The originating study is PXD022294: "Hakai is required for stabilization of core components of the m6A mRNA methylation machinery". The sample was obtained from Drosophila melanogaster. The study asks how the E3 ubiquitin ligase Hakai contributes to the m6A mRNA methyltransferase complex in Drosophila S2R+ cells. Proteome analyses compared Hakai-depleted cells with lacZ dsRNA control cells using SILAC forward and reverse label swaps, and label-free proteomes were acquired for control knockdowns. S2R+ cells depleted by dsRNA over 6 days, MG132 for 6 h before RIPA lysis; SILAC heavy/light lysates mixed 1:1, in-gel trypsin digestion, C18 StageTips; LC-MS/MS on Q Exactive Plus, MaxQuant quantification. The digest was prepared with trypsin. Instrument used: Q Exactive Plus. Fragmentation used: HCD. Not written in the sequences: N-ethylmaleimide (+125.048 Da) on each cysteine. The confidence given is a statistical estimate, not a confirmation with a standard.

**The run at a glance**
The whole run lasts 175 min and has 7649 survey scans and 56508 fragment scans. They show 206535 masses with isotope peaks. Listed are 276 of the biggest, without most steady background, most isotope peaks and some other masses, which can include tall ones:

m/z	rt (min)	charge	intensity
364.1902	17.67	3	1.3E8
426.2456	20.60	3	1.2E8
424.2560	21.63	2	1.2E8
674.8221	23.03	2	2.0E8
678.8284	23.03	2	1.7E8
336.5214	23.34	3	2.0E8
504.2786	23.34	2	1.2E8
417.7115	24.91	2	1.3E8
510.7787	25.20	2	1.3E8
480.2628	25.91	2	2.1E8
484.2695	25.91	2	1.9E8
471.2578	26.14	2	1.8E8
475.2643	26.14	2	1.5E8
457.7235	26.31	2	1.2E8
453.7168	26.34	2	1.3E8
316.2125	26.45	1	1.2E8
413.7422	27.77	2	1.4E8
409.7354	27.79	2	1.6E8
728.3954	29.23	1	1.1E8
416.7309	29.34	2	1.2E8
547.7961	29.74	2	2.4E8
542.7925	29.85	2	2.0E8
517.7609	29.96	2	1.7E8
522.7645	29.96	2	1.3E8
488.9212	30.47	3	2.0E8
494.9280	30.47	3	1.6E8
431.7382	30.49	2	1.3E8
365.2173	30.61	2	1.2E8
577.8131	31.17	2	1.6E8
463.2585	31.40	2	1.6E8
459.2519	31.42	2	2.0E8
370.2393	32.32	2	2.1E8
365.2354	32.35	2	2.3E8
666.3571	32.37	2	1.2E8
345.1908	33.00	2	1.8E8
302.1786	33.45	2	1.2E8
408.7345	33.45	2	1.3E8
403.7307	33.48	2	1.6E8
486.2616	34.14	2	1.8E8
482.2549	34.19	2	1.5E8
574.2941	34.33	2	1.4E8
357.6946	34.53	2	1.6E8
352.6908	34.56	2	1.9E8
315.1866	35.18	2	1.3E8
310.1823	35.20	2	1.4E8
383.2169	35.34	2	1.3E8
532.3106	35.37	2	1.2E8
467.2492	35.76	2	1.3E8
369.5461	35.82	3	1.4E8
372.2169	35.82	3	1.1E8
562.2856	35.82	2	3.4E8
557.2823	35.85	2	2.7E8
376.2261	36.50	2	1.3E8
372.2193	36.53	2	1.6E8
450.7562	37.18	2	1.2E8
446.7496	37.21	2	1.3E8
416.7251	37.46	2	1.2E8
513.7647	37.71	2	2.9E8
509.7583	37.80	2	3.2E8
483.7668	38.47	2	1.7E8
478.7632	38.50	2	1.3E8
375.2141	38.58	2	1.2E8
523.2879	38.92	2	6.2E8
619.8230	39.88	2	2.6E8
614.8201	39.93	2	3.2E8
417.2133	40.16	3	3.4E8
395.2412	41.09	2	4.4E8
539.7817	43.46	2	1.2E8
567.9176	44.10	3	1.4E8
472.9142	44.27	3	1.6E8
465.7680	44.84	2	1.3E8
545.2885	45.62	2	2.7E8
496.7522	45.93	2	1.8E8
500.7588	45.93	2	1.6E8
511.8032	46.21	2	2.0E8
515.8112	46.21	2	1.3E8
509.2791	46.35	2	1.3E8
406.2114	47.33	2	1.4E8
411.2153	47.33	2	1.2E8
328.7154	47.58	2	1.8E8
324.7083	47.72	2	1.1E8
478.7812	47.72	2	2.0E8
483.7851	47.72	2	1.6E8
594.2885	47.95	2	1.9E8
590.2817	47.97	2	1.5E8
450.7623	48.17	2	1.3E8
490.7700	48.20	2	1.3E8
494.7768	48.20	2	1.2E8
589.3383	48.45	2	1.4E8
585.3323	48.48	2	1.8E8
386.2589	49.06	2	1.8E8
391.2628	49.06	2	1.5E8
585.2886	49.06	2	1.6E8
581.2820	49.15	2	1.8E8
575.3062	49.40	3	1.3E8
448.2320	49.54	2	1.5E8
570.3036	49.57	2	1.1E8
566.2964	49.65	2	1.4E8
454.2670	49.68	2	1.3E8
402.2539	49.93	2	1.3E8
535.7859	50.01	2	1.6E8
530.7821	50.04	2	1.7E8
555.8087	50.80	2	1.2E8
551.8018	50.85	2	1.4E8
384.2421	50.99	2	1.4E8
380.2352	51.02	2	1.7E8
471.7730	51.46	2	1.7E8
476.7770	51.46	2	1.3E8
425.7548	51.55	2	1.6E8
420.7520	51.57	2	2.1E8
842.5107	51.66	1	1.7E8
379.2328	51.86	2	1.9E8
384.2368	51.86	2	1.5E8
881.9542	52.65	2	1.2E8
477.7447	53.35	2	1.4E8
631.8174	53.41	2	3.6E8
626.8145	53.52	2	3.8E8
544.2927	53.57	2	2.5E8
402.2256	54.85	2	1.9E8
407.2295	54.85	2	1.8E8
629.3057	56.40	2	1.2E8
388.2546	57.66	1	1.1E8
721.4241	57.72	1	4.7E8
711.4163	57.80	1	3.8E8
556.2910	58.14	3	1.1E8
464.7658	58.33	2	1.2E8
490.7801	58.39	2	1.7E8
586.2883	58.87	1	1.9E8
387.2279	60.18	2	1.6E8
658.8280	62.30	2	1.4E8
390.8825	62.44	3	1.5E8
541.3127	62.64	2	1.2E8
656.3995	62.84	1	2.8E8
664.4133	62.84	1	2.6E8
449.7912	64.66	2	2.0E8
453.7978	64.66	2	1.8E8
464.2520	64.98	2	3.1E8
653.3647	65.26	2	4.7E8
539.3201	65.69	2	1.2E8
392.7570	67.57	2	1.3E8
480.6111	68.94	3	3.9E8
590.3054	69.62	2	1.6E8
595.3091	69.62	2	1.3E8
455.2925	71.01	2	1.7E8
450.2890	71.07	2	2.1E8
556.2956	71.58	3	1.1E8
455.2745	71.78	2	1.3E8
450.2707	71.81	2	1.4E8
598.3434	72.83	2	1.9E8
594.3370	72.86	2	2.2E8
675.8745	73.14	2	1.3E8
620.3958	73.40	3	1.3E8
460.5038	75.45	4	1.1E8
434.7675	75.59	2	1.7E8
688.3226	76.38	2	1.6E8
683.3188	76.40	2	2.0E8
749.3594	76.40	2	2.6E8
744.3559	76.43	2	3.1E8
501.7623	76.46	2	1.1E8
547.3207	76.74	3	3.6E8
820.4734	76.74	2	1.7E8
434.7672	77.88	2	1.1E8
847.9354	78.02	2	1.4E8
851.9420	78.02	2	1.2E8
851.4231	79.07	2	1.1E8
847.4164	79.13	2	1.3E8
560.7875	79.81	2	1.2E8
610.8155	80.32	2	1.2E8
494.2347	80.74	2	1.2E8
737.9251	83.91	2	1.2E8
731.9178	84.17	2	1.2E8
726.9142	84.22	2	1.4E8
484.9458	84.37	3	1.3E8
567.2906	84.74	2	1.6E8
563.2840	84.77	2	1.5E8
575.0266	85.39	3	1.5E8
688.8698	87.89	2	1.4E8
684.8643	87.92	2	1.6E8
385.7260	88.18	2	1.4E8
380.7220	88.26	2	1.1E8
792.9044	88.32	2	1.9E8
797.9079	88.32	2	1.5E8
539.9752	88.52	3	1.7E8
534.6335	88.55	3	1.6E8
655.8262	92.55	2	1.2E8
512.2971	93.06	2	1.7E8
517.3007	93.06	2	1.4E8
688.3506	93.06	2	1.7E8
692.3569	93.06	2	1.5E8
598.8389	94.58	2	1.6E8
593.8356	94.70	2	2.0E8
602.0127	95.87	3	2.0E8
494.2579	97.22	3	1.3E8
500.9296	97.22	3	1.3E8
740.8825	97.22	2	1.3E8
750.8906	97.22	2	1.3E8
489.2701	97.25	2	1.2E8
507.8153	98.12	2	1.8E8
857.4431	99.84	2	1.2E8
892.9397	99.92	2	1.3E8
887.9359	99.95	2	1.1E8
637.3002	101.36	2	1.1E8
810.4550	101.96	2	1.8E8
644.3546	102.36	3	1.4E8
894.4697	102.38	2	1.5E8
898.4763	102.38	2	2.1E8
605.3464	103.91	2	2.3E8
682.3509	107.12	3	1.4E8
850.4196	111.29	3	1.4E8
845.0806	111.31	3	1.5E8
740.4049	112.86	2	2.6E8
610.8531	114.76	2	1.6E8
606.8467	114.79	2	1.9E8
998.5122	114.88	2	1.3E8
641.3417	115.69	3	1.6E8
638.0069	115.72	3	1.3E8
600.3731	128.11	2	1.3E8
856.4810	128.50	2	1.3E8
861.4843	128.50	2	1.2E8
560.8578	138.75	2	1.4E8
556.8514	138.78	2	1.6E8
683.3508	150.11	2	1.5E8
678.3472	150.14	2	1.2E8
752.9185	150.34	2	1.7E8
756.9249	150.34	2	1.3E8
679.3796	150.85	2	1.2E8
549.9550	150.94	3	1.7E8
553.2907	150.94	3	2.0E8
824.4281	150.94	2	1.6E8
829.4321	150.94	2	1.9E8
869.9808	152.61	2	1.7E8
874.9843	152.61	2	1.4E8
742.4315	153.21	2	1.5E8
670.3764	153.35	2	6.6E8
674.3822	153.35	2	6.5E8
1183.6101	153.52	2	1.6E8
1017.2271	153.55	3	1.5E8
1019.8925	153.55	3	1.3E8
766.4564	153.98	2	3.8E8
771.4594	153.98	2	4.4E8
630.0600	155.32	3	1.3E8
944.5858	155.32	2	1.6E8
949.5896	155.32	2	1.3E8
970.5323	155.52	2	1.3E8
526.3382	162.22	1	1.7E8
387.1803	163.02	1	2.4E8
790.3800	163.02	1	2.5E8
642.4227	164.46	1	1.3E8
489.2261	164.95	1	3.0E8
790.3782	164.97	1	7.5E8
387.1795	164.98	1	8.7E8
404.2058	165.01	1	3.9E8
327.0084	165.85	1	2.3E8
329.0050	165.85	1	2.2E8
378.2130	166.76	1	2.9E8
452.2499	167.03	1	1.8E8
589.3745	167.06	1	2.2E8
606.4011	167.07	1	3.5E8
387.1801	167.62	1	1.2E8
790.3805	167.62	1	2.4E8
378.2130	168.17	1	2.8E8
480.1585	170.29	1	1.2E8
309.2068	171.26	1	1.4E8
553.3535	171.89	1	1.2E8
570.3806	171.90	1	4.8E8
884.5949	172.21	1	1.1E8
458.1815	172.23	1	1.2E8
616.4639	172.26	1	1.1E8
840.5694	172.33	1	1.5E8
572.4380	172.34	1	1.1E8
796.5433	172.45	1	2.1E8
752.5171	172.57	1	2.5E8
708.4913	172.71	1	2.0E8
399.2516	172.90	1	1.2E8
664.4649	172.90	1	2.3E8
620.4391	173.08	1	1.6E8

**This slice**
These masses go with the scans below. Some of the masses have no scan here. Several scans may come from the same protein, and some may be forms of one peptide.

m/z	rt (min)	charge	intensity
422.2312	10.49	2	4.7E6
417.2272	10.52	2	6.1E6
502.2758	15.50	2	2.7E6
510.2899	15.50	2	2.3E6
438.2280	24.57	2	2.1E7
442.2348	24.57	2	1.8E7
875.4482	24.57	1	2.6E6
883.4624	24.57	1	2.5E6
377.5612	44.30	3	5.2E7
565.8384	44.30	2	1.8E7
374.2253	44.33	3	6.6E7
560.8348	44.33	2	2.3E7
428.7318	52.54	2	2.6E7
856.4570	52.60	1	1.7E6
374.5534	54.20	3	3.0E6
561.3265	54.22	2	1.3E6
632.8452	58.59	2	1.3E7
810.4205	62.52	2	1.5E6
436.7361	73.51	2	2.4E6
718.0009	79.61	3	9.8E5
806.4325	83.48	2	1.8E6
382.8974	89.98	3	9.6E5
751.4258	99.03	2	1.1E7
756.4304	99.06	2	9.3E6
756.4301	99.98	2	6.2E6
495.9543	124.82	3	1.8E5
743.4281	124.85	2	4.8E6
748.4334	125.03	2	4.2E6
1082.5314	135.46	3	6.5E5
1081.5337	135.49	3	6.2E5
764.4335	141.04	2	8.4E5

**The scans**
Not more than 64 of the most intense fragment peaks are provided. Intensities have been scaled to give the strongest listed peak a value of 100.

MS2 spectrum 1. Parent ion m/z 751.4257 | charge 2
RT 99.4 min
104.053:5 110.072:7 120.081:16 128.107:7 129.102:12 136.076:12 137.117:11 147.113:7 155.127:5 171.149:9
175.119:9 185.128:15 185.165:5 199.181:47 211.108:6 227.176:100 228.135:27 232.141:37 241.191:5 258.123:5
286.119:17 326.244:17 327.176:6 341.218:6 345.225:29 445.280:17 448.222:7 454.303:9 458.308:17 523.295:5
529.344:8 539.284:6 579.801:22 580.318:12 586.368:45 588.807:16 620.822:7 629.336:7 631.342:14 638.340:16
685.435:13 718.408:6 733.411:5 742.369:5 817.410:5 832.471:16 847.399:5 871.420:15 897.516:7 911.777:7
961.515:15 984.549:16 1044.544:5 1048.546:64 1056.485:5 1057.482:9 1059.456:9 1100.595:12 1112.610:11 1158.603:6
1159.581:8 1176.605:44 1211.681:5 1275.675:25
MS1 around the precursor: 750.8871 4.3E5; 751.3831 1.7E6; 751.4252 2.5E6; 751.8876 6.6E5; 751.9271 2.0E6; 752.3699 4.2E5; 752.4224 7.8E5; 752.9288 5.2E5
Marked peaks: 175.119: y1, 232.141: y2, 345.225: y3, 458.308: y4, 529.344: y5, 586.368: y6, 685.435: y7, 832.471: y8, 961.515: y9, 1048.546: y10, 1176.605: y11, 588.807: y11^2, 1275.675: y12, 638.340: y12^2, 227.176: b2, 326.244: b3, 454.303: b4, 817.410: b7, 1044.544: b10, 897.516: y9-CH4SO, 984.549: y10-CH4SO, 1112.610: y11-CH4SO, 1158.603: y11-H2O, 1159.581: y11-NH3, 579.801: y11-H2O^2, 1211.681: y12-CH4SO, 629.336: y12-H2O^2, 199.181: a2, 185.128: int AI, 228.135: int VQ, 341.218: int LVQ, 104.053: imm(M)
Candidate: ILVQSEM(ox)VGAIIGR
Reliability: secure, 99%
Other possibilities: -
From: IGF-II mRNA-binding protein, isoform K (Imp, Q0KHU2)

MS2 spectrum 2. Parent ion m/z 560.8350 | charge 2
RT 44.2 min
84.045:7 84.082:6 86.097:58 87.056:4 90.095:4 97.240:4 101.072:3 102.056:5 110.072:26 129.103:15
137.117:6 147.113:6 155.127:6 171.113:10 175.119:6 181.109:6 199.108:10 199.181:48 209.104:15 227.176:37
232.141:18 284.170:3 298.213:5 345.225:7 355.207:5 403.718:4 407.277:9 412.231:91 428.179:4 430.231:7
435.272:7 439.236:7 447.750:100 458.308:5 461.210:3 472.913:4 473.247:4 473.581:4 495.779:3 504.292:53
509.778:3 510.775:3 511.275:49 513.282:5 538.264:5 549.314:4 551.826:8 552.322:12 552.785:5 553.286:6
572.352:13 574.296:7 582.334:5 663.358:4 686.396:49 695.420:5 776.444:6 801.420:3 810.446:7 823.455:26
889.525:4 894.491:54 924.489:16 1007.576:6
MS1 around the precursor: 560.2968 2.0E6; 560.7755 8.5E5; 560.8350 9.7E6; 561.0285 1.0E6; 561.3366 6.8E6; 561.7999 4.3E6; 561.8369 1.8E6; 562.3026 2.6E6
Marked peaks: 175.119: y1, 232.141: y2, 345.225: y3, 458.308: y4, 572.352: y5, 686.396: y6, 823.455: y7, 412.231: y7^2, 894.491: y8, 447.750: y8^2, 1007.576: y9, 504.292: y9^2, 227.176: b2, 298.213: b3, 435.272: b4, 549.314: b5, 663.358: b6, 776.444: b7, 889.525: b8, 403.718: y7-NH3^2, 439.236: y8-NH3^2, 495.779: y9-NH3^2, 199.181: a2, 407.277: a4, 551.826: precursor-H2O^2, 552.322: precursor-NH3^2, 171.113: int IG, 181.109: int AH-CO, 209.104: int AH, 86.097: imm(L/I), 87.056: imm(N), 110.072: imm(H)
Candidate: ILAHNNLIGR
Reliability: secure, 99%
Other possibilities: -
From: IGF-II mRNA-binding protein, isoform K (Imp, Q0KHU2)

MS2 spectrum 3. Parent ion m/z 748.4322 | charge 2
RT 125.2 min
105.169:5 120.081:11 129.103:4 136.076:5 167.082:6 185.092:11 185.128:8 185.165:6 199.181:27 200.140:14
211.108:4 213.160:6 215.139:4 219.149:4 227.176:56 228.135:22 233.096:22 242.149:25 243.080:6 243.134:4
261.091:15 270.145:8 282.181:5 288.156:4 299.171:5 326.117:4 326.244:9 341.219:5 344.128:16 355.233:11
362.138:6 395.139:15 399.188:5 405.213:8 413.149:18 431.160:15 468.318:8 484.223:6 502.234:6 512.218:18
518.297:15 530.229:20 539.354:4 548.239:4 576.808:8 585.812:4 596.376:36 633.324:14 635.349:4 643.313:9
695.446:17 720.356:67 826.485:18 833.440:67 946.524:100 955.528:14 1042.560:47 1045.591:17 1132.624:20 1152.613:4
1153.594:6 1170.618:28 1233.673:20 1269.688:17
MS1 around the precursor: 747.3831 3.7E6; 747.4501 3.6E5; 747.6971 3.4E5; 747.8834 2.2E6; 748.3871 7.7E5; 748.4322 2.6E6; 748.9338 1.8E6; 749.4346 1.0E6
Against scan 1, this peptide measures about 5.99 Da lighter. Shared peaks include that scan's b2 and b3. Shifted by that mass, divided by the ion's charge: scan 1's y8 to 826.485, y9 to 955.528, y10 to 1042.560, y11 to 1170.618, y11^2 to 585.812.
Marked peaks: 185.128: y1, 242.149: y2, 355.233: y3, 468.318: y4, 539.354: y5, 596.376: y6, 695.446: y7, 826.485: y8, 955.528: y9, 1042.560: y10, 1170.618: y11, 585.812: y11^2, 1269.688: y12, 635.349: y12^2, 227.176: b2, 326.244: b3, 1152.613: y11-H2O, 1153.594: y11-NH3, 576.808: y11-H2O^2, 199.181: a2, 228.135: int VGA, 341.219: int LVQ
Candidate: ILVQSEMVGAIIGR(+10)
Reliability: secure, 99%
Other possibilities: -
From: IGF-II mRNA-binding protein, isoform K (Imp, Q0KHU2)

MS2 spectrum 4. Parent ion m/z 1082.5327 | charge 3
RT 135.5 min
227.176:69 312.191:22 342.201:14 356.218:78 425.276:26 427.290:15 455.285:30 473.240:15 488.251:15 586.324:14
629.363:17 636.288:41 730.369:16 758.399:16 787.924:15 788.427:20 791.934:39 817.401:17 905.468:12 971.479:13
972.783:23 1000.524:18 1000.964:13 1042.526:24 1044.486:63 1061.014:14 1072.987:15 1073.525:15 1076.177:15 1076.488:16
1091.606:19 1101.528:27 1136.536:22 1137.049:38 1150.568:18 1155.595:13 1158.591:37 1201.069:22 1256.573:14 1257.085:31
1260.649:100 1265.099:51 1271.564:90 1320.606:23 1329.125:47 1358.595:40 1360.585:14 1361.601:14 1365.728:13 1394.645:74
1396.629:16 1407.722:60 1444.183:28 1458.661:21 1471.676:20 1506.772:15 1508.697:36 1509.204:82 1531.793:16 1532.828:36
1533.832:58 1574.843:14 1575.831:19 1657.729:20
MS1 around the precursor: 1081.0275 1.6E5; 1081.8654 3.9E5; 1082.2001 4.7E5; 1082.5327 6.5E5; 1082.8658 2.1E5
Marked peaks: 488.251: y3, 730.369: y5, 817.401: y6, 1271.564: y9, 636.288: y9^2, 1358.595: y10, 1471.676: y11, 1657.729: y13, 1000.964: y16^2, 1044.486: y17^2, 1136.536: y19^2, 1201.069: y20^2, 1265.099: y21^2, 1329.125: y22^2, 1394.645: y23^2, 1444.183: y24^2, 1508.697: y25^2, 227.176: b2, 356.218: b3, 455.285: b4, 586.324: b5, 971.479: b8, 1042.526: b9, 1155.595: b10, 1257.085: b22^2, 1256.573: y21-NH3^2, 1320.606: y22-NH3^2, 427.290: a4, 342.201: int LEV, 473.240: int LEVM, 1509.204: y25^2+i
Candidate: ILEVMQQEAISTNKGELSPECSEICLK as its M+3 isotope
Reliability: secure, 99%
Other possibilities: -
From: IGF-II mRNA-binding protein, isoform K (Imp, Q0KHU2)

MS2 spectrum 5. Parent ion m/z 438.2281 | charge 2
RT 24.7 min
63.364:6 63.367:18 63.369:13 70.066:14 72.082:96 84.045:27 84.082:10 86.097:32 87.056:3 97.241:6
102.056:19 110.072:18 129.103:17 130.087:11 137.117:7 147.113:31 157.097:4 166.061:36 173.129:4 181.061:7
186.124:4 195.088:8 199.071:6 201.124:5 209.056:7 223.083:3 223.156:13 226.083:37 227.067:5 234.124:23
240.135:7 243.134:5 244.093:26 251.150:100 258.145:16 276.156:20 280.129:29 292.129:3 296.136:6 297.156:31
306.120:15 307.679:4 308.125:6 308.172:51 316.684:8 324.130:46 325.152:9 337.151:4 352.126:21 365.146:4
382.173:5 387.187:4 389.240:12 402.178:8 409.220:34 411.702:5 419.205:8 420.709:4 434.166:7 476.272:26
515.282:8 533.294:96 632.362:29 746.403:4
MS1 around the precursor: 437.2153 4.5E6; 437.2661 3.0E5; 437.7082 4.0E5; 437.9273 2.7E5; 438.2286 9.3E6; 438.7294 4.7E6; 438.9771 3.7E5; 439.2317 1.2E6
Marked peaks: 147.113: y1, 276.156: y2, 389.240: y3, 476.272: y4, 533.294: y5, 632.362: y6, 316.684: y6^2, 746.403: y7, 244.093: b2, 129.103: y1-H2O, 130.087: y1-NH3, 258.145: y2-H2O, 515.282: y5-H2O, 307.679: y6-H2O^2, 308.172: y6-NH3^2, 226.083: b2-H2O, 227.067: b2-NH3, 325.152: b3-H2O, 382.173: b4-H2O, 102.056: a1, 157.097: int VG, 173.129: int SL-CO, 201.124: int SL, 243.134: int LE, 387.187: int GSLE, 72.082: imm(V), 84.045: imm(E-H2O), 84.082: imm(K-NH3), 86.097: imm(L/I), 87.056: imm(N)
Candidate: ENVGSLEK
Reliability: secure, 99%
Other possibilities: -
From: IGF-II mRNA-binding protein, isoform K (Imp, Q0KHU2)

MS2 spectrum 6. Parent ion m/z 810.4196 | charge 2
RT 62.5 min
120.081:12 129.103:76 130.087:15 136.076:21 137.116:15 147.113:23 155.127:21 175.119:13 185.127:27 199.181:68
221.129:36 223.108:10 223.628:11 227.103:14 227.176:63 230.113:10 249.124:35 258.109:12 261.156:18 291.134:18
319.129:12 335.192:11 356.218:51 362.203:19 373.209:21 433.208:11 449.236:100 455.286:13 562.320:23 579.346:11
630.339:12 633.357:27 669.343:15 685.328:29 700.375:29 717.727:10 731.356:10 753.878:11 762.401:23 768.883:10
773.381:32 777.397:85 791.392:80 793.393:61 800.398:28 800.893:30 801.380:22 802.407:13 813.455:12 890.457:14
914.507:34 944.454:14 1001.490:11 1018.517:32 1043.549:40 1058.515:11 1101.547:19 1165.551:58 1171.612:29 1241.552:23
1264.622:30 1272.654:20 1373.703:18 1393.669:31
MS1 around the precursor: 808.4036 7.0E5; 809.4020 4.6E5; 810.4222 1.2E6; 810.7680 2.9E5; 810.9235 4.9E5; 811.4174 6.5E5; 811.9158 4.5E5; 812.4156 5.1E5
Marked peaks: 147.113: y1, 261.156: y2, 362.203: y3, 449.236: y4, 562.320: y5, 633.357: y6, 762.401: y7, 890.457: y8, 1018.517: y9, 1165.551: y10, 1264.622: y11, 1393.669: y12, 753.878: y13^2, 227.176: b2, 356.218: b3, 455.286: b4, 1058.515: b9, 1171.612: b10, 129.103: y1-H2O, 130.087: y1-NH3, 1001.490: y9-NH3, 1101.547: y10-CH4SO, 199.181: a2, 373.209: int AIST
Candidate: ILEVM(ox)QQEAISTNK
Reliability: secure, 99%
Other possibilities: -
From: IGF-II mRNA-binding protein, isoform K (Imp, Q0KHU2)

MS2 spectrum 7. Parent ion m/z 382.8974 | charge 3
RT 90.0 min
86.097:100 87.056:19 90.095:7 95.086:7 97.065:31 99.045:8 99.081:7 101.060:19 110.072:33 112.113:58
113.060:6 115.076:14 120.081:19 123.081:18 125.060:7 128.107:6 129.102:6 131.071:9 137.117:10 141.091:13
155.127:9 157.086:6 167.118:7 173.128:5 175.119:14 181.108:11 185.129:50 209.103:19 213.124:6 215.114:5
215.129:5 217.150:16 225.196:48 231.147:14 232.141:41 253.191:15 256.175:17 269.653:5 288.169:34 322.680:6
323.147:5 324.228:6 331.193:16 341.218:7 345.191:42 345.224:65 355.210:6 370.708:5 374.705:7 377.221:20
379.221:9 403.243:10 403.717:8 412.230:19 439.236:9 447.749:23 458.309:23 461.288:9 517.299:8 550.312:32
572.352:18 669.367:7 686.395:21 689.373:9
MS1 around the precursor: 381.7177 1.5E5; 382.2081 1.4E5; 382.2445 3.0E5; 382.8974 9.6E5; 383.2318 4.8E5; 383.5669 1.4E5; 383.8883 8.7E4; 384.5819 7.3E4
Relative to scan 2, this peptide measures about 26.01 Da heavier. Shared peaks include that scan's y1, y2, y3, y4, y5, y6, y7^2 and y8^2. Moved by the same mass: that scan's b2 to 253.191, b3 to 324.228, b4 to 461.288, b6 to 689.373.
Marked peaks: 175.119: y1, 232.141: y2, 345.224: y3, 458.309: y4, 572.352: y5, 686.395: y6, 412.230: y7^2, 447.749: y8^2, 253.191: b2, 324.228: b3, 461.288: b4, 231.147: b4^2, 288.169: b5^2, 689.373: b6, 345.191: b6^2, 215.114: y2-NH3, 669.367: y6-NH3, 403.717: y7-NH3^2, 439.236: y8-NH3^2, 112.113: a1, 225.196: a2, 377.221: precursor-NH3^3, 181.108: int AH-CO, 185.129: int LA, 209.103: int AH, 323.147: int AHN, 341.218: int NLI, 86.097: imm(L/I), 87.056: imm(N), 110.072: imm(H)
Candidate: (+26)-ILAHNNLIGR
Reliability: favoured, 75%
Other possibilities: -
From: IGF-II mRNA-binding protein, isoform K (Imp, Q0KHU2), if the peptide is right

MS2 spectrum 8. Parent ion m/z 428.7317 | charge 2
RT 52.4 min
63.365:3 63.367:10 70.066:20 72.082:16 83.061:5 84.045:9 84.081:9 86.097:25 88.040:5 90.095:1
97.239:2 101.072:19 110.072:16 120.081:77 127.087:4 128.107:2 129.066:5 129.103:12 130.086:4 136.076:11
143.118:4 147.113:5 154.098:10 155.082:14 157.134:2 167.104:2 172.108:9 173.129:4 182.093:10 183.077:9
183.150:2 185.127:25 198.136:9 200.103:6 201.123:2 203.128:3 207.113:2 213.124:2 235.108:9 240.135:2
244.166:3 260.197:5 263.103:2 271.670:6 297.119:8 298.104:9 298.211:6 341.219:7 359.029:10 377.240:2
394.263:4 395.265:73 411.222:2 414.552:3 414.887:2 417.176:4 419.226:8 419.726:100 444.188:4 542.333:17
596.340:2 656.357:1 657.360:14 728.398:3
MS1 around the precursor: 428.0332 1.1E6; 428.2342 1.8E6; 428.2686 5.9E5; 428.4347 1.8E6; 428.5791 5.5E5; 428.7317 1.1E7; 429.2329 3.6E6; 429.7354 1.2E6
Marked peaks: 185.127: y1, 298.211: y2, 395.265: y3, 542.333: y4, 271.670: y4^2, 657.360: y5, 728.398: y6, 200.103: b2, 182.093: b2-H2O, 183.077: b2-NH3, 297.119: b3-H2O, 298.104: b3-NH3, 444.188: b4-H2O, 101.072: a1, 172.108: a2, 419.726: precursor-H2O^2, 235.108: int DF-CO, 263.103: int DF, 70.066: imm(P), 84.045: imm(Q-NH3), 86.097: imm(L/I), 88.040: imm(D), 120.081: imm(F)
Candidate: QADFPLR(+10)
Reliability: secure, 99%
Other possibilities: -
From: IGF-II mRNA-binding protein, isoform K (Imp, Q0KHU2)

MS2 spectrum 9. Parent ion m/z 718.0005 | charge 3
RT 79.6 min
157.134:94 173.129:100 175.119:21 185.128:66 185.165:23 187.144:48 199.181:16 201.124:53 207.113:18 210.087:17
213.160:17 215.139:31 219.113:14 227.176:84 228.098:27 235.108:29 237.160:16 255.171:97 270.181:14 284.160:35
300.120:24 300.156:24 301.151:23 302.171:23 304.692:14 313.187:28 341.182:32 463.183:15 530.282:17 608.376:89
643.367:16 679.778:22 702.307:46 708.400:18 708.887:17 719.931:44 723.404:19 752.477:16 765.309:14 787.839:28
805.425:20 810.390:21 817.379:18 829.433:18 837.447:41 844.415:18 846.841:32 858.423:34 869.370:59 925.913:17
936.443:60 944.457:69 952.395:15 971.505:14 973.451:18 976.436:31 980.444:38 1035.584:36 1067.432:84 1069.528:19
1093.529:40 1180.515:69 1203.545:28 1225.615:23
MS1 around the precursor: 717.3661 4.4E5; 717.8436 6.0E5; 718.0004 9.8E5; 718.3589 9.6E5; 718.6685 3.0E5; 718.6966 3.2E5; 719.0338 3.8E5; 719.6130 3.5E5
Marked peaks: 185.128: y1, 702.307: y10^2, 787.839: y12^2, 869.370: y13^2, 925.913: y14^2, 976.436: y15^2, 201.124: b2, 302.171: b3, 284.160: b3-H2O, 173.129: a2
Candidate: SITIYGNPENCTNACK(+8)R(+10)
Reliability: favoured, 75%
Other possibilities: -
From: IGF-II mRNA-binding protein, isoform K (Imp, Q0KHU2), if the peptide is right

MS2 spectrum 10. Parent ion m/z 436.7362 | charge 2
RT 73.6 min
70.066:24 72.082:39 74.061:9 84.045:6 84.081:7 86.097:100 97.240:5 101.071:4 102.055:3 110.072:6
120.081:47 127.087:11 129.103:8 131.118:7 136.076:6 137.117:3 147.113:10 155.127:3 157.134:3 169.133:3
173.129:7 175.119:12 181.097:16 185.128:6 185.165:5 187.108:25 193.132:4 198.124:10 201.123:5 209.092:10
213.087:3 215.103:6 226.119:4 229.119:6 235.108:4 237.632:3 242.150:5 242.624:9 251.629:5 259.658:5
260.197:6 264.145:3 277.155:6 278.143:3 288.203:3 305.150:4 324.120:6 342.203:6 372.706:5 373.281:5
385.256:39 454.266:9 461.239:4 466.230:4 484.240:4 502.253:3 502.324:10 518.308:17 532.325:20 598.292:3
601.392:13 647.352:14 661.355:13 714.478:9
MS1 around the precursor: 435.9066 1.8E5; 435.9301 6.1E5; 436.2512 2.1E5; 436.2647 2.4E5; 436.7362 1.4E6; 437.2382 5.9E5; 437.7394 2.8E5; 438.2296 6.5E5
Marked peaks: 175.119: y1, 288.203: y2, 385.256: y3, 532.325: y4, 647.352: y5, 226.119: b2, 209.092: b2-NH3, 324.120: b3-NH3, 127.087: a1, 198.124: a2, 70.066: imm(P), 84.045: imm(Q-NH3), 86.097: imm(L/I), 101.071: imm(Q), 120.081: imm(F)
Candidate: (+26)-QADFPLR
Reliability: favoured, 65%
Other possibilities: -
From: IGF-II mRNA-binding protein, isoform K (Imp, Q0KHU2), if the peptide is right

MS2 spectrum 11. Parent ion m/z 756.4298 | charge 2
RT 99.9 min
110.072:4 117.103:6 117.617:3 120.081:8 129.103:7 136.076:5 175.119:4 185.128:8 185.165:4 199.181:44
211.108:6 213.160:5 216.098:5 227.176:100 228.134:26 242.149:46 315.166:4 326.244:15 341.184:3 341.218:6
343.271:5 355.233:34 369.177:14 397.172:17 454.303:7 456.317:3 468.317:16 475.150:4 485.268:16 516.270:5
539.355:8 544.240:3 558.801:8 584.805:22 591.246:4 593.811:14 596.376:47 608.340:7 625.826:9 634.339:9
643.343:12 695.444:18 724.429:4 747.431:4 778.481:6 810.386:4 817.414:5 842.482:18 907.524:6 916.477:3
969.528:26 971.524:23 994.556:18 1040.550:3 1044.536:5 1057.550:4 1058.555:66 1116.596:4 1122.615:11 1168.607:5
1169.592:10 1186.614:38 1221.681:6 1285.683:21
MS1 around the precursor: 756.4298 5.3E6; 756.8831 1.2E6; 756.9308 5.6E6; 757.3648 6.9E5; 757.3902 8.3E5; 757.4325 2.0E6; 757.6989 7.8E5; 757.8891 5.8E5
Relative to scan 1, this peptide measures about 10.01 Da heavier. The peaks in common include scan 1's b2, b3, b4, b7 and b10. Moved by the same mass: that scan's y1 to 185.128, y2 to 242.149, y3 to 355.233, y4 to 468.317, y5 to 539.355.
Marked peaks: 185.128: y1, 242.149: y2, 355.233: y3, 468.317: y4, 539.355: y5, 596.376: y6, 695.444: y7, 842.482: y8, 971.524: y9, 1058.555: y10, 1186.614: y11, 593.811: y11^2, 1285.683: y12, 643.343: y12^2, 227.176: b2, 326.244: b3, 454.303: b4, 817.414: b7, 916.477: b8, 1044.536: b10, 778.481: y8-CH4SO, 907.524: y9-CH4SO, 994.556: y10-CH4SO, 1040.550: y10-H2O, 1122.615: y11-CH4SO, 1168.607: y11-H2O, 1169.592: y11-NH3, 584.805: y11-H2O^2, 1221.681: y12-CH4SO, 634.339: y12-H2O^2, 199.181: a2, 724.429: precursor-CH4SO^2, 747.431: precursor-H2O^2, 185.165: int LV-CO, 213.160: int LV, 216.098: int QS, 228.134: int VQ, 315.166: int VQS, 341.218: int LVQ
Candidate: ILVQSEM(ox)VGAIIGR(+10)
Reliability: secure, 99%
Other possibilities: -
From: IGF-II mRNA-binding protein, isoform K (Imp, Q0KHU2)

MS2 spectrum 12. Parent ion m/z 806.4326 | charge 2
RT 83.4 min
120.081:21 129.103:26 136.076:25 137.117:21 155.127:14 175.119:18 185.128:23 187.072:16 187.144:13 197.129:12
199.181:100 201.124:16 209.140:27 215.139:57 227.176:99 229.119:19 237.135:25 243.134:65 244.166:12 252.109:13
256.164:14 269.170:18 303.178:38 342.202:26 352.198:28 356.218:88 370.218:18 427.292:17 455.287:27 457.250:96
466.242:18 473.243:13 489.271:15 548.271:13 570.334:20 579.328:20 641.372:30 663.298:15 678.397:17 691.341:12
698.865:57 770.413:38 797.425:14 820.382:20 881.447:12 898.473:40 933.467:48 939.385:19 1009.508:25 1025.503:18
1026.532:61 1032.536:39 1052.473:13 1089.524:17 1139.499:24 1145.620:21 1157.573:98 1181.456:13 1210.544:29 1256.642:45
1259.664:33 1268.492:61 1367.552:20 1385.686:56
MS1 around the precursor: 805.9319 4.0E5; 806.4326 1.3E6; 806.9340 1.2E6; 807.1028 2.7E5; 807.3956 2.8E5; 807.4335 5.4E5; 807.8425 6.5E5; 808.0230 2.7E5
Against scan 6, this peptide measures about 7.97 Da lighter. Recurring here: scan 6's b2, b3 and b4. Shifted by that mass: that scan's y10 to 1157.573, y11 to 1256.642, y12 to 1385.686.
Marked peaks: 155.127: y1, 269.170: y2, 370.218: y3, 457.250: y4, 570.334: y5, 641.372: y6, 770.413: y7, 898.473: y8, 1026.532: y9, 1157.573: y10, 1256.642: y11, 1385.686: y12, 227.176: b2, 356.218: b3, 455.287: b4, 137.117: y1-H2O, 881.447: y8-NH3, 1009.508: y9-NH3, 1025.503: b9-NH3, 199.181: a2, 427.292: a4, 797.425: precursor-H2O^2, 185.128: int AI, 201.124: int IS, 215.139: int LE-CO, 229.119: int EV, 243.134: int LE, 342.202: int LEV, 473.243: int LEVM
Candidate: ILEVMQQEAISTNK(+8)
Reliability: secure, 99%
Other possibilities: -
From: IGF-II mRNA-binding protein, isoform K (Imp, Q0KHU2)

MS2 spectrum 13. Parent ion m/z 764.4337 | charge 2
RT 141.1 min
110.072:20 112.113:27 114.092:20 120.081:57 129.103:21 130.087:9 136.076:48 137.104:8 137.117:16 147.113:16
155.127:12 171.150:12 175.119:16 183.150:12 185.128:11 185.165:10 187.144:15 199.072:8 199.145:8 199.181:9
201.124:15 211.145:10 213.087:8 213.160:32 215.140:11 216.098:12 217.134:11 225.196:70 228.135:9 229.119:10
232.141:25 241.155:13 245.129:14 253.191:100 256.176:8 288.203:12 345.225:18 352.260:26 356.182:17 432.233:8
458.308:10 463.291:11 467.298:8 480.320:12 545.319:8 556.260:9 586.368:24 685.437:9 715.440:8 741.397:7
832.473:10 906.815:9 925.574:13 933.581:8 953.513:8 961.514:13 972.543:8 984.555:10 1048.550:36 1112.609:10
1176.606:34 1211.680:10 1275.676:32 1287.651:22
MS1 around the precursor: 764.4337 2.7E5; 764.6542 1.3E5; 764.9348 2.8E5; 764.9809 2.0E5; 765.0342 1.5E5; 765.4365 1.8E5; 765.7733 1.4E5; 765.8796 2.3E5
Against scan 1, the neutral mass is about 26.02 Da heavier. Shared peaks include that scan's y4, y6, y7, y8, y9, y10, y11 and y12. Shifted by that mass: that scan's b2 to 253.191, b3 to 352.260, b4 to 480.320.
Marked peaks: 175.119: y1, 232.141: y2, 345.225: y3, 458.308: y4, 586.368: y6, 685.437: y7, 832.473: y8, 961.514: y9, 1048.550: y10, 1176.606: y11, 1275.676: y12, 253.191: b2, 352.260: b3, 480.320: b4, 984.555: y10-CH4SO, 1112.609: y11-CH4SO, 1211.680: y12-CH4SO, 463.291: b4-NH3, 112.113: a1, 225.196: a2, 185.128: int AI, 185.165: int LV-CO, 213.160: int LV, 216.098: int QS, 228.135: int VQ
Candidate: (+26)-ILVQSEM(ox)VGAIIGR
Reliability: favoured, 80%
Other possibilities: -
From: IGF-II mRNA-binding protein, isoform K (Imp, Q0KHU2), if the peptide is right

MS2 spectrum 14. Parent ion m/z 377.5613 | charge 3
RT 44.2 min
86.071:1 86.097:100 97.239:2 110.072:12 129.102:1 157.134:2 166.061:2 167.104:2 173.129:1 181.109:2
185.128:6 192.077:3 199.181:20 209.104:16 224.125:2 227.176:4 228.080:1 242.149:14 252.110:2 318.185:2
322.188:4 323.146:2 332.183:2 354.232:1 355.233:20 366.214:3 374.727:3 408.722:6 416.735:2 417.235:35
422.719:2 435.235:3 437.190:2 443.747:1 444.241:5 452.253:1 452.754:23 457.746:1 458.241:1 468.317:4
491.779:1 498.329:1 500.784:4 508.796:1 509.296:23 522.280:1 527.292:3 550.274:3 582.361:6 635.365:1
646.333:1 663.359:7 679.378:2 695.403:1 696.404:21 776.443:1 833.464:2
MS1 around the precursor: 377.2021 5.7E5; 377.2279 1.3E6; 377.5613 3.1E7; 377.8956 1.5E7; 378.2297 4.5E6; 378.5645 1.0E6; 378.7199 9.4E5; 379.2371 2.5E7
Against scan 2, this peptide measures about 10.01 Da heavier. The peaks in common include that scan's b2, b6 and b7. Moved by the same mass: that scan's y1 to 185.128, y2 to 242.149, y3 to 355.233, y4 to 468.317, y5 to 582.361.
Marked peaks: 185.128: y1, 242.149: y2, 355.233: y3, 468.317: y4, 582.361: y5, 696.404: y6, 833.464: y7, 417.235: y7^2, 452.754: y8^2, 509.296: y9^2, 227.176: b2, 663.359: b6, 332.183: b6^2, 776.443: b7, 679.378: y6-NH3, 408.722: y7-NH3^2, 444.241: y8-NH3^2, 500.784: y9-NH3^2, 646.333: b6-NH3, 199.181: a2, 635.365: a6, 181.109: int AH-CO, 209.104: int AH, 252.110: int HN, 322.188: int LAH, 323.146: int AHN, 437.190: int AHNN, 86.097: imm(L/I), 110.072: imm(H)
Candidate: ILAHNNLIGR(+10)
Reliability: secure, 99%
Other possibilities: -
From: IGF-II mRNA-binding protein, isoform K (Imp, Q0KHU2)

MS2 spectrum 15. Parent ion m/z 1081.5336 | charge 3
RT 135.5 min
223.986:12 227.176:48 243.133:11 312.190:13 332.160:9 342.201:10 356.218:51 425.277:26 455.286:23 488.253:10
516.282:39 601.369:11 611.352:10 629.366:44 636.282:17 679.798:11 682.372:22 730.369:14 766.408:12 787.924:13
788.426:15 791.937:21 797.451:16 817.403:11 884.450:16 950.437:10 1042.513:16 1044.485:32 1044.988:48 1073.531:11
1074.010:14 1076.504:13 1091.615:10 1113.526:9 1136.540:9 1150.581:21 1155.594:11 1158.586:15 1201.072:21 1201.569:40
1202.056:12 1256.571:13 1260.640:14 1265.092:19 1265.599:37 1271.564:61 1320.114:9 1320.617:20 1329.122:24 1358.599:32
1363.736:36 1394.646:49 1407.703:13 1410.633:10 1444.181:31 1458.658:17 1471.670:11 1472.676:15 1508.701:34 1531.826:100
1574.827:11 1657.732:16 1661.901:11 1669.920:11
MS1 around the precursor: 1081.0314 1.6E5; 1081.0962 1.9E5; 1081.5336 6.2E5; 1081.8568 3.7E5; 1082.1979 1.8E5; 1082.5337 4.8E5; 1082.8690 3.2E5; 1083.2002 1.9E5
Against scan 6, the neutral mass is about 1622.75 Da heavier. Recurring here: that scan's b2, b3 and b4.
Marked peaks: 488.253: y3, 730.369: y5, 817.403: y6, 1271.564: y9, 636.282: y9^2, 1358.599: y10, 679.798: y10^2, 1471.670: y11, 1657.732: y13, 950.437: y15^2, 1044.485: y17^2, 1136.540: y19^2, 1201.072: y20^2, 1265.092: y21^2, 1329.122: y22^2, 1394.646: y23^2, 1444.181: y24^2, 1508.701: y25^2, 227.176: b2, 356.218: b3, 455.286: b4, 1042.513: b9, 1155.594: b10, 1256.571: y21-NH3^2, 1320.114: y22-H2O^2, 1320.617: y22-NH3^2, 243.133: int LE, 342.201: int LEV, 1044.988: y17^2+i, 1201.569: y20^2+i, 1265.599: y21^2+i, 1472.676: y11+i
Candidate: ILEVMQQEAISTNKGELSPECSEICLK
Reliability: secure, 99%
Other possibilities: -
From: IGF-II mRNA-binding protein, isoform K (Imp, Q0KHU2)

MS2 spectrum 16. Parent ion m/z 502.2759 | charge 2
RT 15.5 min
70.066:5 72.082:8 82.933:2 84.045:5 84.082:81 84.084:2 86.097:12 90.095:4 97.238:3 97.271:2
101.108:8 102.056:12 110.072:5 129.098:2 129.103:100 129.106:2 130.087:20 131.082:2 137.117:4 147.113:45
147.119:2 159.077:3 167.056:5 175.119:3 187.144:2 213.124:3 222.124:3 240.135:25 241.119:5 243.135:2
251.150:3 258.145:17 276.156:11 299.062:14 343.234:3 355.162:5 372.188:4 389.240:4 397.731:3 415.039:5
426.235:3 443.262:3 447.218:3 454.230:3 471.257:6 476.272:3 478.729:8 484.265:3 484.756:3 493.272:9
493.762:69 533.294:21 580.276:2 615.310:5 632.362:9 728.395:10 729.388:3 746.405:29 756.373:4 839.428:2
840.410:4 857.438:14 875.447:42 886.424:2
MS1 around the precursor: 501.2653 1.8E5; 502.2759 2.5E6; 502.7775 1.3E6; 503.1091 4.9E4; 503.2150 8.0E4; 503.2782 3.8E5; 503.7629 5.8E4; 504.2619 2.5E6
Compared with scan 5, this peptide measures about 128.10 Da heavier. Recurring here: scan 5's y1, y2, y3, y4, y5, y6 and y7. Shifted by that mass: that scan's b2 to 372.188 (b3 here).
Marked peaks: 147.113: y1, 276.156: y2, 389.240: y3, 476.272: y4, 533.294: y5, 632.362: y6, 746.405: y7, 875.447: y8, 258.145: b2, 372.188: b3, 471.257: b4, 615.310: b6, 728.395: b7, 857.438: b8, 129.103: y1-H2O, 130.087: y1-NH3, 240.135: b2-H2O, 241.119: b2-NH3, 355.162: b3-NH3, 454.230: b4-NH3, 839.428: b8-H2O, 840.410: b8-NH3, 101.108: a1, 443.262: a4, 493.272: precursor-H2O^2, 493.762: precursor-NH3^2, 243.135: int LE, 72.082: imm(V), 84.045: imm(E-H2O), 84.082: imm(K-NH3), 86.097: imm(L/I), 102.056: imm(E)
Candidate: KENVGSLEK
Reliability: secure, 99%
Other possibilities: -
From: IGF-II mRNA-binding protein, isoform K (Imp, Q0KHU2)

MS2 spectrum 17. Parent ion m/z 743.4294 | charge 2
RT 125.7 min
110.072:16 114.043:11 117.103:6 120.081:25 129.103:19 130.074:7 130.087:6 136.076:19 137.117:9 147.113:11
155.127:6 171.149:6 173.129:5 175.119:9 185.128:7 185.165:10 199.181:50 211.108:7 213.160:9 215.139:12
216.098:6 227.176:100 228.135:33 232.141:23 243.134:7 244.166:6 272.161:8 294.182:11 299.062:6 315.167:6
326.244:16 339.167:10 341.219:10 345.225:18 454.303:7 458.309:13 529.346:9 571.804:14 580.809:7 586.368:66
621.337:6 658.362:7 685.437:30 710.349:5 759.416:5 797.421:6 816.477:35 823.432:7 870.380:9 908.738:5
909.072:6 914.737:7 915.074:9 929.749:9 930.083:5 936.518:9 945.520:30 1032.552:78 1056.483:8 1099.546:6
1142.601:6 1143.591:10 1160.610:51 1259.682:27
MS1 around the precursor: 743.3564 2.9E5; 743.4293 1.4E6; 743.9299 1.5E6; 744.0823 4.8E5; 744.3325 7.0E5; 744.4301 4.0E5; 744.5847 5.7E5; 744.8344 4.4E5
Against scan 3, the neutral mass is about 10.01 Da lighter. Shared peaks include scan 3's b2 and b3. Moved by the same mass: scan 3's y1 to 175.119, y2 to 232.141, y3 to 345.225, y4 to 458.309, y5 to 529.346.
Marked peaks: 175.119: y1, 232.141: y2, 345.225: y3, 458.309: y4, 529.346: y5, 586.368: y6, 685.437: y7, 816.477: y8, 945.520: y9, 1032.552: y10, 1160.610: y11, 580.809: y11^2, 1259.682: y12, 227.176: b2, 326.244: b3, 454.303: b4, 1142.601: y11-H2O, 1143.591: y11-NH3, 571.804: y11-H2O^2, 621.337: y12-H2O^2, 199.181: a2, 185.128: int AI, 185.165: int LV-CO, 213.160: int LV, 216.098: int QS, 228.135: int VQ, 315.167: int VQS, 341.219: int LVQ
Candidate: ILVQSEMVGAIIGR
Reliability: secure, 99%
Other possibilities: -
From: IGF-II mRNA-binding protein, isoform K (Imp, Q0KHU2)

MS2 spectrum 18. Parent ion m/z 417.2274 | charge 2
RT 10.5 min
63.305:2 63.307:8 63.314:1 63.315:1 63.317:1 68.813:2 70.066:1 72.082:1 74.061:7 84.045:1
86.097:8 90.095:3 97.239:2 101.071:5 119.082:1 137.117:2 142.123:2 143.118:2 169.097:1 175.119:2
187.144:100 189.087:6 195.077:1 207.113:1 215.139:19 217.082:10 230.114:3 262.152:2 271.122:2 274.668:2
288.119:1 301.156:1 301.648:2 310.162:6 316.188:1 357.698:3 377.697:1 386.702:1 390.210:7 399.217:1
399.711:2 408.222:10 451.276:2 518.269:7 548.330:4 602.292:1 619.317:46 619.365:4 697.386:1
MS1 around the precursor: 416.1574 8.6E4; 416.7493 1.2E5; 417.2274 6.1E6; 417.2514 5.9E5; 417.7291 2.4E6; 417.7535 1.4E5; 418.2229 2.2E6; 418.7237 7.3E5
Marked peaks: 175.119: y1, 262.152: y2, 390.210: y3, 518.269: y4, 619.317: y5, 310.162: y5^2, 215.139: b2, 316.188: b3, 602.292: y5-NH3, 301.156: y5-H2O^2, 301.648: y5-NH3^2, 357.698: y6-H2O^2, 74.061: a1, 187.144: a2, 408.222: precursor-H2O^2, 230.114: int TQ, 84.045: imm(Q-NH3), 86.097: imm(L/I), 101.071: imm(Q)
Candidate: TITQQSR
Reliability: probable, 95%
Other possibilities: -
From: IGF-II mRNA-binding protein, isoform K (Imp, Q0KHU2)

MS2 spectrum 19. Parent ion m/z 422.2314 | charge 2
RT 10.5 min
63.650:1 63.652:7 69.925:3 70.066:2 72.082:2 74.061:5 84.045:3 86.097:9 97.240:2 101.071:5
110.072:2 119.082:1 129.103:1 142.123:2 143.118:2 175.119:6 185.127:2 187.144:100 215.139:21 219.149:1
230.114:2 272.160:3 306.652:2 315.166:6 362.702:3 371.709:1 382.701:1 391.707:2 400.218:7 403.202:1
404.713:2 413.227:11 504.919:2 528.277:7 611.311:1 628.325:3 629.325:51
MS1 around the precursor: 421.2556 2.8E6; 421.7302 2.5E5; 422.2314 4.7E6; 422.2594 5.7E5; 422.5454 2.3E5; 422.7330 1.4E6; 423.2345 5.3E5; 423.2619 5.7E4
Compared with scan 18, the neutral mass is about 10.01 Da heavier. Shared peaks include scan 18's b2. Moved by the same mass: that scan's y1 to 185.127, y2 to 272.160, y3 to 400.218, y4 to 528.277, y5 to 629.325.
Marked peaks: 185.127: y1, 272.160: y2, 400.218: y3, 528.277: y4, 629.325: y5, 315.166: y5^2, 371.709: y6^2, 215.139: b2, 611.311: y5-H2O, 306.652: y5-NH3^2, 362.702: y6-H2O^2, 74.061: a1, 187.144: a2, 413.227: precursor-H2O^2, 230.114: int TQ, 84.045: imm(Q-NH3), 86.097: imm(L/I), 101.071: imm(Q)
Candidate: TITQQSR(+10)
Reliability: secure, 99%
Other possibilities: -
From: IGF-II mRNA-binding protein, isoform K (Imp, Q0KHU2)

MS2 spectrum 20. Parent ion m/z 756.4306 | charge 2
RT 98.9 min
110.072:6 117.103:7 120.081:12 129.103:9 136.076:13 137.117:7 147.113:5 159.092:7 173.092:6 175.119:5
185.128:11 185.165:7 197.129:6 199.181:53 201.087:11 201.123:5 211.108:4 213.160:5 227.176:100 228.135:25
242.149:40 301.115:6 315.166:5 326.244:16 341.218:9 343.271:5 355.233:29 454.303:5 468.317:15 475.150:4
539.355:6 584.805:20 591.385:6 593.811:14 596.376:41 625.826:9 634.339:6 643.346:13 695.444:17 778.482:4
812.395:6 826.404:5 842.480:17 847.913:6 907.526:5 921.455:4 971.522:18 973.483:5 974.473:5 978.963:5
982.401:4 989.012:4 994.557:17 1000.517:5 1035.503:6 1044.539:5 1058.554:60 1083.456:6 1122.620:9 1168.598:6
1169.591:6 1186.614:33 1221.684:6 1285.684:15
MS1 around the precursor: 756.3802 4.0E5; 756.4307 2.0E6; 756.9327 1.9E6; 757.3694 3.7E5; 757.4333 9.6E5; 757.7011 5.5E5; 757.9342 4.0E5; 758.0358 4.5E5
The same precursor as scan 11. The peaks in common include that scan's y7, y8, y9, y10, y11, y11^2, y12 and y12^2.
Marked peaks: 185.128: y1, 242.149: y2, 355.233: y3, 468.317: y4, 539.355: y5, 596.376: y6, 695.444: y7, 842.480: y8, 971.522: y9, 1058.554: y10, 1186.614: y11, 593.811: y11^2, 1285.684: y12, 643.346: y12^2, 227.176: b2, 326.244: b3, 454.303: b4, 1044.539: b10, 778.482: y8-CH4SO, 907.526: y9-CH4SO, 994.557: y10-CH4SO, 1122.620: y11-CH4SO, 1168.598: y11-H2O, 1169.591: y11-NH3, 584.805: y11-H2O^2, 1221.684: y12-CH4SO, 634.339: y12-H2O^2, 199.181: a2, 185.165: int LV-CO, 213.160: int LV, 228.135: int VQ, 315.166: int VQS, 341.218: int LVQ
Candidate: ILVQSEM(ox)VGAIIGR(+10)
Reliability: secure, 99%
Other possibilities: -
From: IGF-II mRNA-binding protein, isoform K (Imp, Q0KHU2)

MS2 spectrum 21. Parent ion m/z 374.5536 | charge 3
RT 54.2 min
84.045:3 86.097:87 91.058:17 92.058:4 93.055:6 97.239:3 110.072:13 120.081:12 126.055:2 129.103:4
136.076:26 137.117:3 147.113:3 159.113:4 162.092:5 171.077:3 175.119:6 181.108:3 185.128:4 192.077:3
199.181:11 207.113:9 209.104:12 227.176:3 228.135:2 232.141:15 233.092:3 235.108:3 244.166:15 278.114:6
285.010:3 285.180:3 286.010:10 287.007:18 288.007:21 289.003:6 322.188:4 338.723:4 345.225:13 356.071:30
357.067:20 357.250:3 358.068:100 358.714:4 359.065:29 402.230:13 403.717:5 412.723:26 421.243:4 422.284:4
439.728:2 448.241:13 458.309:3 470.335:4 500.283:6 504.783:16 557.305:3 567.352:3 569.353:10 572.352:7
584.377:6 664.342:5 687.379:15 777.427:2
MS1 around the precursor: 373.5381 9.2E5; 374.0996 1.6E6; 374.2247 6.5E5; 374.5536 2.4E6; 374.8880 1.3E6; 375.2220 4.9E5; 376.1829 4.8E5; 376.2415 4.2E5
Compared with scan 2, the neutral mass is about 0.98 Da heavier. Recurring here: that scan's b2, y1, y2, y3, y4 and y5. Moved by the same mass, divided by the ion's charge: scan 2's b6 to 664.342, b7 to 777.427, y6 to 687.379, y7^2 to 412.723, y8^2 to 448.241.
Marked peaks: 175.119: y1, 232.141: y2, 345.225: y3, 458.309: y4, 572.352: y5, 687.379: y6, 412.723: y7^2, 448.241: y8^2, 504.783: y9^2, 227.176: b2, 664.342: b6, 777.427: b7, 439.728: y8-NH3^2, 199.181: a2, 322.188: int LAH, 86.097: imm(L/I), 110.072: imm(H)
Candidate: ILAHN(deam)NLIGR
Reliability: probable, 95%
Other possibilities: -
From: IGF-II mRNA-binding protein, isoform K (Imp, Q0KHU2)

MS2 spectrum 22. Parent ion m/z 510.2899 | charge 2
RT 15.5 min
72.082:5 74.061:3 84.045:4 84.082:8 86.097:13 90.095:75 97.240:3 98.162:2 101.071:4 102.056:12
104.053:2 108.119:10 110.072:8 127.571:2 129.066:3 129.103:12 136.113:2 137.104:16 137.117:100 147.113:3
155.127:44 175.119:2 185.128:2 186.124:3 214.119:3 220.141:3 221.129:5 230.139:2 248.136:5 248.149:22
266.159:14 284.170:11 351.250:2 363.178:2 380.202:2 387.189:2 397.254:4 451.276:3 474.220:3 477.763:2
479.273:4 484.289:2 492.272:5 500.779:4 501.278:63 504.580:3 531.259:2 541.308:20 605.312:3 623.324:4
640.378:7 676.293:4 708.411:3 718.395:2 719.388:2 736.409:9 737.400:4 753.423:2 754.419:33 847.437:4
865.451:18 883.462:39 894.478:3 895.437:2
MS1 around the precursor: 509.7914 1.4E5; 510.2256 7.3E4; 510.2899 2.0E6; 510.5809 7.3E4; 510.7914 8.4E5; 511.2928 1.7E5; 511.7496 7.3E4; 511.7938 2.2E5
Marked peaks: 155.127: y1, 284.170: y2, 397.254: y3, 484.289: y4, 541.308: y5, 640.378: y6, 754.419: y7, 883.462: y8, 266.159: b2, 380.202: b3, 479.273: b4, 623.324: b6, 736.409: b7, 865.451: b8, 137.117: y1-H2O, 737.400: y7-NH3, 248.149: b2-H2O, 363.178: b3-NH3, 605.312: b6-H2O, 718.395: b7-H2O, 719.388: b7-NH3, 847.437: b8-H2O, 451.276: a4, 708.411: a7, 186.124: int NV-CO, 214.119: int NV, 387.189: int GSLE, 72.082: imm(V), 84.045: imm(E-H2O), 86.097: imm(L/I), 102.056: imm(E)
Candidate: K(+8)ENVGSLEK(+8)
Reliability: secure, 99%
Other possibilities: -
From: IGF-II mRNA-binding protein, isoform K (Imp, Q0KHU2)

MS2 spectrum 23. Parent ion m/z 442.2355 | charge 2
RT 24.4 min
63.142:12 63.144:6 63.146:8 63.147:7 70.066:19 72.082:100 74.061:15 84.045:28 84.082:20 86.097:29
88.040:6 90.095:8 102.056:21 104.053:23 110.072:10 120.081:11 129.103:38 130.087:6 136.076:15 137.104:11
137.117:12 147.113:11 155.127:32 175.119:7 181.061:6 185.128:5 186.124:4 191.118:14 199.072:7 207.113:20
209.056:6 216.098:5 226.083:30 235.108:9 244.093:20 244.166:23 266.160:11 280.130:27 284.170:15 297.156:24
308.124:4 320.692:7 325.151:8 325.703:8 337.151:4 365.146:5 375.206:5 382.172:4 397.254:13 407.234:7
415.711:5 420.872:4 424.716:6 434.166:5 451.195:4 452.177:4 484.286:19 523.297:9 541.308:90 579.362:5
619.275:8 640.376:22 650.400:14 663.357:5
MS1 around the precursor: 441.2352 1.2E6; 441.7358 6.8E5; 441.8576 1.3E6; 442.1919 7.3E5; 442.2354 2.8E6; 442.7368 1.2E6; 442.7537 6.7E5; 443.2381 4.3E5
Compared with scan 5, this peptide measures about 8.01 Da heavier. Recurring here: scan 5's b2. Shifted by that mass: that scan's y1 to 155.127, y2 to 284.170, y3 to 397.254, y4 to 484.286, y5 to 541.308.
Marked peaks: 155.127: y1, 284.170: y2, 397.254: y3, 484.286: y4, 541.308: y5, 640.376: y6, 320.692: y6^2, 244.093: b2, 137.117: y1-H2O, 266.160: y2-H2O, 523.297: y5-H2O, 226.083: b2-H2O, 325.151: b3-H2O, 382.172: b4-H2O, 102.056: a1, 216.098: a2, 72.082: imm(V), 84.045: imm(E-H2O), 86.097: imm(L/I)
Candidate: ENVGSLEK(+8)
Reliability: secure, 99%
Other possibilities: -
From: IGF-II mRNA-binding protein, isoform K (Imp, Q0KHU2)

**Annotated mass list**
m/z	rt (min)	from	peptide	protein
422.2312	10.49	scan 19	TITQQSR(+10)	Imp
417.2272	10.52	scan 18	TITQQSR	Imp
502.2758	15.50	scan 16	KENVGSLEK	Imp
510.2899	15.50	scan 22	K(+8)ENVGSLEK(+8)	Imp
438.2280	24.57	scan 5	ENVGSLEK	Imp
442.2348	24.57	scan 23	ENVGSLEK(+8)	Imp
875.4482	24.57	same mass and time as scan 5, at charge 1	ENVGSLEK	Imp
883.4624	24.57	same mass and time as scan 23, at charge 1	ENVGSLEK(+8)	Imp
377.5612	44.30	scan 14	ILAHNNLIGR(+10)	Imp
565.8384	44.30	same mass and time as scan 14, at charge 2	ILAHNNLIGR(+10)	Imp
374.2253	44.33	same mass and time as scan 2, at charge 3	ILAHNNLIGR	Imp
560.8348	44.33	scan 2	ILAHNNLIGR	Imp
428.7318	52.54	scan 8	QADFPLR(+10)	Imp
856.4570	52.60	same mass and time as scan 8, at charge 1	QADFPLR(+10)	Imp
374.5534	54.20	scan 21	ILAHN(deam)NLIGR	Imp
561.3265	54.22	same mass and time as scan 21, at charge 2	ILAHN(deam)NLIGR	Imp
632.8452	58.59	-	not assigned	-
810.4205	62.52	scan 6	ILEVM(ox)QQEAISTNK	Imp
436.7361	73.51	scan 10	(+26)-QADFPLR (uncertain)	Imp, if the peptide is right
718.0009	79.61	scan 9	SITIYGNPENCTNACK(+8)R(+10) (uncertain)	Imp, if the peptide is right
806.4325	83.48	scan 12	ILEVMQQEAISTNK(+8)	Imp
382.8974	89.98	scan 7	(+26)-ILAHNNLIGR (uncertain)	Imp, if the peptide is right
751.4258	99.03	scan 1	ILVQSEM(ox)VGAIIGR	Imp
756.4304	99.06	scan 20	ILVQSEM(ox)VGAIIGR(+10)	Imp
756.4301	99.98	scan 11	ILVQSEM(ox)VGAIIGR(+10)	Imp
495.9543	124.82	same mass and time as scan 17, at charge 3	ILVQSEMVGAIIGR	Imp
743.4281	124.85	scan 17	ILVQSEMVGAIIGR	Imp
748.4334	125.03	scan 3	ILVQSEMVGAIIGR(+10)	Imp
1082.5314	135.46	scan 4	ILEVMQQEAISTNKGELSPECSEICLK as its M+3 isotope	Imp
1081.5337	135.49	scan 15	ILEVMQQEAISTNKGELSPECSEICLK	Imp
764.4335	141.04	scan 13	(+26)-ILVQSEM(ox)VGAIIGR (uncertain)	Imp, if the peptide is right

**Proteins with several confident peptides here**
- Scans 1, 2, 3, 4, 5, 6, 8, 11, 12, 14, 15, 16, 17, 18, 19, 20, 21, 22 and 23: 8 peptides of IGF-II mRNA-binding protein, isoform K (Imp, Q0KHU2). These scans cover residues 133-153, 160-166, 174-182 and 200-236 of its 631 residues. Scans 7, 9, 10 and 13 may belong here too.